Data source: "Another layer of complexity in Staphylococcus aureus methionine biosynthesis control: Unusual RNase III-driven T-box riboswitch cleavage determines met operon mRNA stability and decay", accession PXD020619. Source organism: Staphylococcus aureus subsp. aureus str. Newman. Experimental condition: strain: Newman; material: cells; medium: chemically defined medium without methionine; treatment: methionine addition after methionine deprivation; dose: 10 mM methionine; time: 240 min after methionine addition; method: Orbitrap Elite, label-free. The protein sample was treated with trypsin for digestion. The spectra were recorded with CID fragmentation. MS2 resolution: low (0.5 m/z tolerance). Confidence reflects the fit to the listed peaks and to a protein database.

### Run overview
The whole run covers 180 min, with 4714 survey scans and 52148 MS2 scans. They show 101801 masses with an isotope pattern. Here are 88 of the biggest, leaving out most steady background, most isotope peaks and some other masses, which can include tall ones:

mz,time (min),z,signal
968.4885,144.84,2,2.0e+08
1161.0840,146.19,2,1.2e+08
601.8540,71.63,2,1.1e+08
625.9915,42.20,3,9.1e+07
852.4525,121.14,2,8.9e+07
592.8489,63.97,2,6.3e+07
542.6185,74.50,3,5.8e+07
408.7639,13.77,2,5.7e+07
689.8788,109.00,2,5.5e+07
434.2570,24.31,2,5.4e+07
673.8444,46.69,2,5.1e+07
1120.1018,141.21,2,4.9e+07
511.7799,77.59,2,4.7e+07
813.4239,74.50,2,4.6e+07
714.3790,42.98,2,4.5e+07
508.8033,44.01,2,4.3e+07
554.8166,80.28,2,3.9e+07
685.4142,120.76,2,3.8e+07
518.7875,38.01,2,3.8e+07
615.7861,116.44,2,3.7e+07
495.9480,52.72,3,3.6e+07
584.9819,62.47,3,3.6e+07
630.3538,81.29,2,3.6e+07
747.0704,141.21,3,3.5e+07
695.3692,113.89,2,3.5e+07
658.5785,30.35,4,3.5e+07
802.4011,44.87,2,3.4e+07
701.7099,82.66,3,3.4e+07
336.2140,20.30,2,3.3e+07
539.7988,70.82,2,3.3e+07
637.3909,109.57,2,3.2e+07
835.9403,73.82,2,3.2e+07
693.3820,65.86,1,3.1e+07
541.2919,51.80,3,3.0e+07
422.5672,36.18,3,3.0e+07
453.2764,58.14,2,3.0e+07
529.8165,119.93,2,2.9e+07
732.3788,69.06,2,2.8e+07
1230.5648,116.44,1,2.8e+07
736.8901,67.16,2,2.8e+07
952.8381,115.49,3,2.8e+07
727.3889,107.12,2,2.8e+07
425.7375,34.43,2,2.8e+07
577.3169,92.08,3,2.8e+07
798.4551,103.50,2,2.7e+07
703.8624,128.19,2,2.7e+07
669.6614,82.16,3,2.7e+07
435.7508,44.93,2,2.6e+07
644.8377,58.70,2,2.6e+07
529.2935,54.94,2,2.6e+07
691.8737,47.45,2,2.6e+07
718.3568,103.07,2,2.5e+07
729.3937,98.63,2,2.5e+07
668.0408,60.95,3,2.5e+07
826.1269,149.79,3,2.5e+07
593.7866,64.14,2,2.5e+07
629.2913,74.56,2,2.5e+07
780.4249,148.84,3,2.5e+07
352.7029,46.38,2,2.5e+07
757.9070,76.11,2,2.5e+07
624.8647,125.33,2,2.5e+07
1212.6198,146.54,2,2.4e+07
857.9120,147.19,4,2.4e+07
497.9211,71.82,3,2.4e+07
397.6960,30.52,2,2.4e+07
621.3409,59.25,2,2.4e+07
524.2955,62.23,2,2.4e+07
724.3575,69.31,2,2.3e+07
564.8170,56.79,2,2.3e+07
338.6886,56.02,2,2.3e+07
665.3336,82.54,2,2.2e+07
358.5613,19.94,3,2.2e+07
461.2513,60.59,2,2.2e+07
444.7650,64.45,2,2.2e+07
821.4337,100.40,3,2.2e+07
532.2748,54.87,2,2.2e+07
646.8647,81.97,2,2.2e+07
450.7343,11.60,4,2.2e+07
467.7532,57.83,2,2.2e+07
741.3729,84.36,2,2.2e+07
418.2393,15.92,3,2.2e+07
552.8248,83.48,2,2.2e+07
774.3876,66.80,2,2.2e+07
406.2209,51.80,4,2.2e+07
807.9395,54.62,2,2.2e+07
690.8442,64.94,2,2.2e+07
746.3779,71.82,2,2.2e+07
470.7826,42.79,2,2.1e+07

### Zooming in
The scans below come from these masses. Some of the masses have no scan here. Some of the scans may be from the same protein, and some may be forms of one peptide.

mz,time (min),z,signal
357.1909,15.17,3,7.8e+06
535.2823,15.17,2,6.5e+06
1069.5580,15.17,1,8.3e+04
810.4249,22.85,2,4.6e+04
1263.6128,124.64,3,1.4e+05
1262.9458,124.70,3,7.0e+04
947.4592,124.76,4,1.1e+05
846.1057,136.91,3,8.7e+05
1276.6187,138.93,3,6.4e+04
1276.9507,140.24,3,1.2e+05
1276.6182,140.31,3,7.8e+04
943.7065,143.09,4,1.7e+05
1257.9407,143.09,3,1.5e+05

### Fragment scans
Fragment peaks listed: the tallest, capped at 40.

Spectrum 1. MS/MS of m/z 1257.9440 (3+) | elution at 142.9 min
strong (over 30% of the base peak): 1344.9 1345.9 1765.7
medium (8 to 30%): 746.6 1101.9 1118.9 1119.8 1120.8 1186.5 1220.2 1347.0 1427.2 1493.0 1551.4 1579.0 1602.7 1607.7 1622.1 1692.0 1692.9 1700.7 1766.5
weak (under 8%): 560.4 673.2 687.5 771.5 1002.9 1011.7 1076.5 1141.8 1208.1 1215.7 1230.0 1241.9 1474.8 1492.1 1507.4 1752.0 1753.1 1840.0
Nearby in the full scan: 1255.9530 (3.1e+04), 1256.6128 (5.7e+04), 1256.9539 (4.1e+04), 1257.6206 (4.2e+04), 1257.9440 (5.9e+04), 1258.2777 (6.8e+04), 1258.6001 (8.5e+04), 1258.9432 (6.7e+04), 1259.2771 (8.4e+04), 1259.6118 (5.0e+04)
Match: DTGTGDTLC(cam)GEKNDIILESMEFPEPVIHLSVEPK selected as M+1
Est. probability: 0.50
Close rivals: DTGTGDTLC(cam)GEKN(deam)DIILESMEFPEPVIHLSVEPK, probability 0.05; other, probability 0.45
The 1 Da shift has two readings: isotope or deamidation.
Source protein: Elongation factor G (fusA, P68790), if the peptide is right
Labelled peaks, taking the likeliest candidate:
y12 2+: 673.2
y13 2+: 746.6
y10: 1118.9
y10 iso1: 1119.8
y12: 1344.9
y12 iso1: 1345.9
y13-NH3: 1474.8
y13: 1492.1
y15: 1752.0
y15 iso1: 1753.1

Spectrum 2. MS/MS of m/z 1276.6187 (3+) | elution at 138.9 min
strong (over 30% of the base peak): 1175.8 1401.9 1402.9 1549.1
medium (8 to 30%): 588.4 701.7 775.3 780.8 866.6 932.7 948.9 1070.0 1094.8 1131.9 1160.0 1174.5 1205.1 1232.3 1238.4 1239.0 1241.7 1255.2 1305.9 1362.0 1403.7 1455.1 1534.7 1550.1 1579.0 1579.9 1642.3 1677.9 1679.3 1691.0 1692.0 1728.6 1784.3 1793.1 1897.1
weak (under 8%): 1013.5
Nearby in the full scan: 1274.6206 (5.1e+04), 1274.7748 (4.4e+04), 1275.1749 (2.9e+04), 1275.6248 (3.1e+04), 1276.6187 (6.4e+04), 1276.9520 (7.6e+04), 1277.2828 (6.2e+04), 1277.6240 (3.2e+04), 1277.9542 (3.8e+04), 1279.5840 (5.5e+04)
Match: DTGTGDTLC(cam)GEKNDIILESMEFPEPVIH(cam)LSVEPK
Est. probability: 0.25
Close rivals: DTGTGDTLC(cam)GEKNDIILESMEFPEPVIHLSVE(cam)PK, probability 0.10; other, probability 0.65
The doubt is over which residue is modified.
Source protein: Elongation factor G (fusA, P68790), if the peptide is right
Labelled peaks, taking the likeliest candidate:
y10 2+: 588.4
y12 2+: 701.7
y13 2+: 775.3
y7: 866.6
y16 2+: 948.9
y17 2+: 1013.5
y18 2+: 1070.0
y28 3+: 1094.8
y10: 1175.8
y12: 1401.9
y12 iso1: 1402.9
y26 2+: 1534.7
y13: 1549.1
y13 iso1: 1550.1
b28 2+: 1579.0
y14: 1677.9
b16: 1691.0
b16 iso1: 1692.0
b31 2+: 1728.6
b32 2+: 1793.1

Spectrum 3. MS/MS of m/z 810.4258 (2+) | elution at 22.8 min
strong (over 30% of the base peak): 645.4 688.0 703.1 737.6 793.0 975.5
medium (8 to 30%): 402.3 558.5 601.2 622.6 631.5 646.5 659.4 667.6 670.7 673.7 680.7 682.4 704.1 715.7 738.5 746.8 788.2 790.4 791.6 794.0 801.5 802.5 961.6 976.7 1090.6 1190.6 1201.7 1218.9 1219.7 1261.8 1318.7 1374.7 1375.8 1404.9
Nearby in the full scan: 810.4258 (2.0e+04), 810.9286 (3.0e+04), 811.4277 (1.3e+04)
Match: SKADQDK(cam)MTQALVK
Est. probability: 0.85
Close rivals: other, probability 0.15
Source protein: Elongation factor G (fusA, P68790)
Labelled peaks:
b4: 402.3
y5: 558.5
b11 2+: 631.5
b6: 645.4
b6 iso1: 646.5
y6: 659.4
y11 2+: 667.6
b12 2+: 688.0
y12 2+: 703.1
b13 2+: 737.6
y7: 790.4
parent-H2O 2+: 801.5
b8: 961.6
y8: 975.5
y8 iso1: 976.7
y9: 1090.6
b10: 1190.6
y10-NH3: 1201.7
y10: 1218.9
y10 iso1: 1219.7
b11: 1261.8
b12: 1374.7
b12 iso1: 1375.8
y12: 1404.9

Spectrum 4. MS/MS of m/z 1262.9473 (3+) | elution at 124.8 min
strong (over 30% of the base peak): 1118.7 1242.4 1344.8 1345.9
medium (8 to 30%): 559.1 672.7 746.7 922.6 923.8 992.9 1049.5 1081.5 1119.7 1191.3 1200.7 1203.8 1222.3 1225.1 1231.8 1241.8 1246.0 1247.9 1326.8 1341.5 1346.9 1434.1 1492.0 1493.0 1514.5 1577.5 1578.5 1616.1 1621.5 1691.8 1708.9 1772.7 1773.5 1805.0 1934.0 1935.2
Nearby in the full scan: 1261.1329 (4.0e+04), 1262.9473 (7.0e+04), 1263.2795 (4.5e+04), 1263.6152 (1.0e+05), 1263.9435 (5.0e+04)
Match: DTGTGDTLC(cam)GEKNDIILESM(ox)EFPEPVIHLSVEPK
Est. probability: 0.85
Close rivals: other, probability 0.15
Source protein: Elongation factor G (fusA, P68790)
Labelled peaks:
y6: 672.7
y13 2+: 746.7
y8: 922.6
y17 2+: 992.9
y18 2+: 1049.5
y10: 1118.7
y10 iso1: 1119.7
y32 3+: 1191.3
b22 2+: 1222.3
y11: 1247.9
y12: 1344.8
y12 iso1: 1345.9
y25 2+: 1434.1
y13: 1492.0
y13 iso1: 1493.0
b32 2+: 1772.7

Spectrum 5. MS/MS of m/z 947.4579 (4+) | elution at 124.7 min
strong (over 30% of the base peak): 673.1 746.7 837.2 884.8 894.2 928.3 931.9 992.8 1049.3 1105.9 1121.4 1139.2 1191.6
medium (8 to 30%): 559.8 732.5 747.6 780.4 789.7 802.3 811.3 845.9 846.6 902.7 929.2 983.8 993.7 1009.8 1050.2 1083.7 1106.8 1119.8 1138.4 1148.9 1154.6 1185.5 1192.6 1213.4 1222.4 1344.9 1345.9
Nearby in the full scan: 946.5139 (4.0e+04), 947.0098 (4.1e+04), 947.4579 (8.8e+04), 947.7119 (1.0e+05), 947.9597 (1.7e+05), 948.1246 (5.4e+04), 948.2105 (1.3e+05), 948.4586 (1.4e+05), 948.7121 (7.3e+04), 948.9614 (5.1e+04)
Same neutral mass as scan 4, in a different charge state and at about the same time. Shared peaks include scan 4's b22 2+, y12, y13 2+, y17 2+ and y18 2+.
Match: DTGTGDTLC(cam)GEKNDIILESM(ox)EFPEPVIHLSVEPK
Est. probability: 0.90
Close rivals: none
Source protein: Elongation factor G (fusA, P68790)
Labelled peaks:
y12 2+: 673.1
y13 2+: 746.7
b15 2+: 789.7
b17 2+: 902.7
y16 2+: 928.3
y17 2+: 992.8
y26 3+: 1009.8
y18 2+: 1049.3
y19 2+: 1105.9
y30 3+: 1138.4
b31 3+: 1139.2
b21 2+: 1148.9
b22 2+: 1222.4
y12: 1344.9
y12 iso1: 1345.9

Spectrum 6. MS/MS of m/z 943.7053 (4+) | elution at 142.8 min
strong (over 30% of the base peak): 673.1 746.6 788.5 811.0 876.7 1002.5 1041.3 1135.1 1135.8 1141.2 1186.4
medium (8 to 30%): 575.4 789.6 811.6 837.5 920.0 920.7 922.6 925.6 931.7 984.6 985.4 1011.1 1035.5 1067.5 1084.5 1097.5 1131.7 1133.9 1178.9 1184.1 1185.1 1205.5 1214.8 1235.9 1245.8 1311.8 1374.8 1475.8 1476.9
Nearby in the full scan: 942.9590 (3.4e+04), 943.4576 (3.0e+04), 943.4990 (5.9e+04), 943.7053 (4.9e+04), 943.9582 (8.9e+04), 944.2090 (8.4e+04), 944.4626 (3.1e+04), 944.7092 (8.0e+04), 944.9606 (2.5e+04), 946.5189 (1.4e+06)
Against scan 5, the neutral mass is about 15.01 Da lighter. Shared peaks include that scan's y12 2+ and y13 2+. Moved by the same mass, divided by the ion's charge: that scan's b21 2+ to 1141.2, b22 2+ to 1214.8, y18 2+ to 1041.3.
Match: DTGTGDTLC(cam)GEKN(deam)DIILESMEFPEPVIHLSVEPK
Est. probability: 0.70
Close rivals: other, probability 0.30
Source protein: Elongation factor G (fusA, P68790), if the peptide is right
Labelled peaks:
y12 2+: 673.1
y13 2+: 746.6
y14 2+: 811.0
y15 2+: 876.7
y16 2+: 920.0
y8: 922.6
y17 2+: 984.6
b19 2+: 1011.1
y18 2+: 1041.3
b20-H2O 2+: 1067.5
y19 2+: 1097.5
b21 2+: 1141.2
y32 3+: 1186.4
b22-H2O 2+: 1205.5
b22 2+: 1214.8

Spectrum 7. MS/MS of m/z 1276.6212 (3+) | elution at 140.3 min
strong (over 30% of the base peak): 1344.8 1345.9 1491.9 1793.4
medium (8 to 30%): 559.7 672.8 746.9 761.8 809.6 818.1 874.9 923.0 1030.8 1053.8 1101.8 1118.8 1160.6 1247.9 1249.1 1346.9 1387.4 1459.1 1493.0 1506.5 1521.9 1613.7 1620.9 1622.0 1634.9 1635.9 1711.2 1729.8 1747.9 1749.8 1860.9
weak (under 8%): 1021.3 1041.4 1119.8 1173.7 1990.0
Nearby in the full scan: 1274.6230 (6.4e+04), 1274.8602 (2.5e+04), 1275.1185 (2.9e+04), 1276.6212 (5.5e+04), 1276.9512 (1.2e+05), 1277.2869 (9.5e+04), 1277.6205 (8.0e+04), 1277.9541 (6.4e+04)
Match: (cam)-DTGTGDTLC(cam)GEKNDIILESMEFPEPVIHLSVEPK
Est. probability: 0.30
Close rivals: DTGTGDTLC(cam)GEK(cam)NDIILESMEFPEPVIHLSVEPK, probability 0.10; D(cam)TGTGDTLC(cam)GEKNDIILESMEFPEPVIHLSVEPK, probability 0.05; other, probability 0.55
The doubt is over which residue is modified.
Source protein: Elongation factor G (fusA, P68790), if the peptide is right
Labelled peaks, taking the likeliest candidate:
y13 2+: 746.9
y7: 809.6
b15 2+: 818.1
b16 2+: 874.9
y18 2+: 1041.4
y10-NH3: 1101.8
y10: 1118.8
y10 iso1: 1119.8
y11: 1247.9
y11 iso1: 1249.1
y12: 1344.8
y12 iso1: 1345.9
y13: 1491.9
y13 iso1: 1493.0
b14: 1521.9
y14: 1620.9
y14 iso1: 1622.0
b15: 1634.9
b15 iso1: 1635.9
b16-H2O: 1729.8
b16: 1747.9
y31 2+: 1749.8
b17: 1860.9
b18: 1990.0

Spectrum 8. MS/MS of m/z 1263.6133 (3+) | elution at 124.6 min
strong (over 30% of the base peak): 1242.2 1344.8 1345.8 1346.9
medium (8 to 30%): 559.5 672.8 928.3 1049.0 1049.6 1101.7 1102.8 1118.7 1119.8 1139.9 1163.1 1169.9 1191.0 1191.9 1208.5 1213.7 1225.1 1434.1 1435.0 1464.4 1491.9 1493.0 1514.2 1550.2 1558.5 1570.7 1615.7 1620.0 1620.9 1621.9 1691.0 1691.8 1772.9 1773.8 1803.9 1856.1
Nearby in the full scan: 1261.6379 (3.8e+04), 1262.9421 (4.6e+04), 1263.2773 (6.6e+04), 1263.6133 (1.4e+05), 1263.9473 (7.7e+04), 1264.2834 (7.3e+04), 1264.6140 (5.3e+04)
Match: DTGTGDTLC(cam)GEKNDIILESM(ox)EFPEPVIHLSVEPK selected as M+2
Est. probability: 0.50
Close rivals: DTGTGDTLC(cam)GEKN(deam)DIILESM(ox)EFPEPVIHLSVEPK selected as M+1, probability 0.40
The 1 Da shift has two readings: isotope or deamidation.
Source protein: Elongation factor G (fusA, P68790)
Labelled peaks, taking the likeliest candidate:
y5: 559.5
y16 2+: 928.3
y18 2+: 1049.0
y10-NH3: 1101.7
y10: 1118.7
y10 iso1: 1119.8
y32 3+: 1191.0
y12: 1344.8
y12 iso1: 1345.8
y25 2+: 1434.1
y13: 1491.9
y13 iso1: 1493.0
y26 2+: 1514.2
b28 2+: 1558.5
y27 2+: 1570.7
b16: 1691.0
b17: 1803.9

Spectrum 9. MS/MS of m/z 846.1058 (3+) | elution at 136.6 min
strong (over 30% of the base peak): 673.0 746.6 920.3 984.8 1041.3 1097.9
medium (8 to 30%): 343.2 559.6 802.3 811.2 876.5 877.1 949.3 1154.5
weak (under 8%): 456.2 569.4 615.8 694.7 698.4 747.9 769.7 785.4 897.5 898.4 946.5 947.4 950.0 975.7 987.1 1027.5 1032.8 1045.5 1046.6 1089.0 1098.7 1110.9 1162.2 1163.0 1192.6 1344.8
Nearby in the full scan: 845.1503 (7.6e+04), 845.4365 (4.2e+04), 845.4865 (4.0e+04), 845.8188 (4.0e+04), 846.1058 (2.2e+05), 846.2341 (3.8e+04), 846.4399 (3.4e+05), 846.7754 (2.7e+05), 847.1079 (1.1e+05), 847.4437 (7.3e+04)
Against scan 5, the neutral mass is about 1250.51 Da lighter. Recurring here: scan 5's y12, y12 2+ and y13 2+.
Match: NDIILESMEFPEPVIHLSVEPK
Est. probability: 0.99
Close rivals: none
Source protein: Elongation factor G (fusA, P68790)
Labelled peaks:
b3: 343.2
b4: 456.2
b5: 569.4
y12 2+: 673.0
b6: 698.4
y13 2+: 746.6
b7: 785.4
y14 2+: 811.2
y15 2+: 876.5
y16 2+: 920.3
y17-H2O 2+: 975.7
y17 2+: 984.8
b9-H2O: 1027.5
y18 2+: 1041.3
b9: 1045.5
b9 iso1: 1046.6
y19 2+: 1097.9
y20 2+: 1154.5
b10: 1192.6
y12: 1344.8

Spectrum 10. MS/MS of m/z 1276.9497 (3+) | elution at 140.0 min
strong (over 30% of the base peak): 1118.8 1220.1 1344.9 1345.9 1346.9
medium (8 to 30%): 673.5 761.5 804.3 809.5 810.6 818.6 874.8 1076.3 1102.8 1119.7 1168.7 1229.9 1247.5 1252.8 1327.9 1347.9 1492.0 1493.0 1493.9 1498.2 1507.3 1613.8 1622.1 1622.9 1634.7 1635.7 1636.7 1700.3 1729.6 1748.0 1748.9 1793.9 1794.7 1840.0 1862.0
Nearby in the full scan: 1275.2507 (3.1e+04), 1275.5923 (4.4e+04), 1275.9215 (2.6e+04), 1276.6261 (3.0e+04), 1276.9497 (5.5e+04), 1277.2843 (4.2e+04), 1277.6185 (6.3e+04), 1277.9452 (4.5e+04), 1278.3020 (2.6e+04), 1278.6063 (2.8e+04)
Match: DTGTGDTLC(cam)GEK(cm)NDIILESMEFPEPVIHLSVEPK
Est. probability: 0.35
Close rivals: other, probability 0.65
Source protein: Elongation factor G (fusA, P68790), if the peptide is right
Labelled peaks:
b8: 761.5
y7: 809.5
y7 iso1: 810.6
b15 2+: 818.6
y10: 1118.8
y10 iso1: 1119.7
y12-NH3: 1327.9
y12: 1344.9
y13: 1492.0
y13 iso1: 1493.0
b17: 1862.0

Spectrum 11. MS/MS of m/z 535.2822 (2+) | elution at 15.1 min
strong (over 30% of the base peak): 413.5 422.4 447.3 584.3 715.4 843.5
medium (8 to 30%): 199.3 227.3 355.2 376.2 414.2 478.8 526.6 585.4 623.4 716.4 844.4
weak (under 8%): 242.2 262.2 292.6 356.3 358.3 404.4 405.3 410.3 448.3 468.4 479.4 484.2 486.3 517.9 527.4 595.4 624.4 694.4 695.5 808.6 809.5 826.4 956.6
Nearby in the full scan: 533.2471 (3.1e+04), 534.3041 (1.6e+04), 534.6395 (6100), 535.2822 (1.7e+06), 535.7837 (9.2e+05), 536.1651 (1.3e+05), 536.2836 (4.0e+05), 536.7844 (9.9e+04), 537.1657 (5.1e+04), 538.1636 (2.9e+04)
Match: LLQMHANSR
Est. probability: 0.99
Close rivals: none
Source protein: Elongation factor G (fusA, P68790)
Labelled peaks:
a2: 199.3
b2: 227.3
y2: 262.2
y5 2+: 292.6
b3: 355.2
b3 iso1: 356.3
y3: 376.2
y7-H2O 2+: 413.5
y7 2+: 422.4
y4: 447.3
y4 iso1: 448.3
b4-H2O: 468.4
y8 2+: 478.8
b4: 486.3
parent-H2O 2+: 526.6
y5: 584.3
y5 iso1: 585.4
a5: 595.4
b5: 623.4
b5 iso1: 624.4
b6: 694.4
b6 iso1: 695.5
y6: 715.4
y6 iso1: 716.4
b7: 808.6
y7-NH3: 826.4
y7: 843.5
y7 iso1: 844.4

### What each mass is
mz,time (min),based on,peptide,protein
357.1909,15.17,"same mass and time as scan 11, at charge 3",LLQMHANSR,fusA
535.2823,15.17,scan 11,LLQMHANSR,fusA
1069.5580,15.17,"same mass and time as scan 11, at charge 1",LLQMHANSR,fusA
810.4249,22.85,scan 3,SKADQDK(cam)MTQALVK,fusA
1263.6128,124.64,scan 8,DTGTGDTLC(cam)GEKNDIILESM(ox)EFPEPVIHLSVEPK selected as M+2 (uncertain),fusA
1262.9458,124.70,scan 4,DTGTGDTLC(cam)GEKNDIILESM(ox)EFPEPVIHLSVEPK,fusA
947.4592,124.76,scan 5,DTGTGDTLC(cam)GEKNDIILESM(ox)EFPEPVIHLSVEPK,fusA
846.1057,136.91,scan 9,NDIILESMEFPEPVIHLSVEPK,fusA
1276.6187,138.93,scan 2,DTGTGDTLC(cam)GEKNDIILESMEFPEPVIH(cam)LSVEPK (only a guess),"fusA, if the peptide is right"
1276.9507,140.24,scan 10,DTGTGDTLC(cam)GEK(cm)NDIILESMEFPEPVIHLSVEPK (only a guess),"fusA, if the peptide is right"
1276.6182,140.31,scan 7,(cam)-DTGTGDTLC(cam)GEKNDIILESMEFPEPVIHLSVEPK (only a guess),"fusA, if the peptide is right"
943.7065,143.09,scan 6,DTGTGDTLC(cam)GEKN(deam)DIILESMEFPEPVIHLSVEPK (uncertain),"fusA, if the peptide is right"
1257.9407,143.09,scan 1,DTGTGDTLC(cam)GEKNDIILESMEFPEPVIHLSVEPK selected as M+1 (only a guess),"fusA, if the peptide is right"

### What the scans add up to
- Scans 3, 4, 5, 8, 9 and 11: 4 peptides of Elongation factor G (fusA, P68790). These scans cover residues 355-363 and 382-429 of its 693 residues. Scans 1, 2, 6, 7 and 10 may belong here too.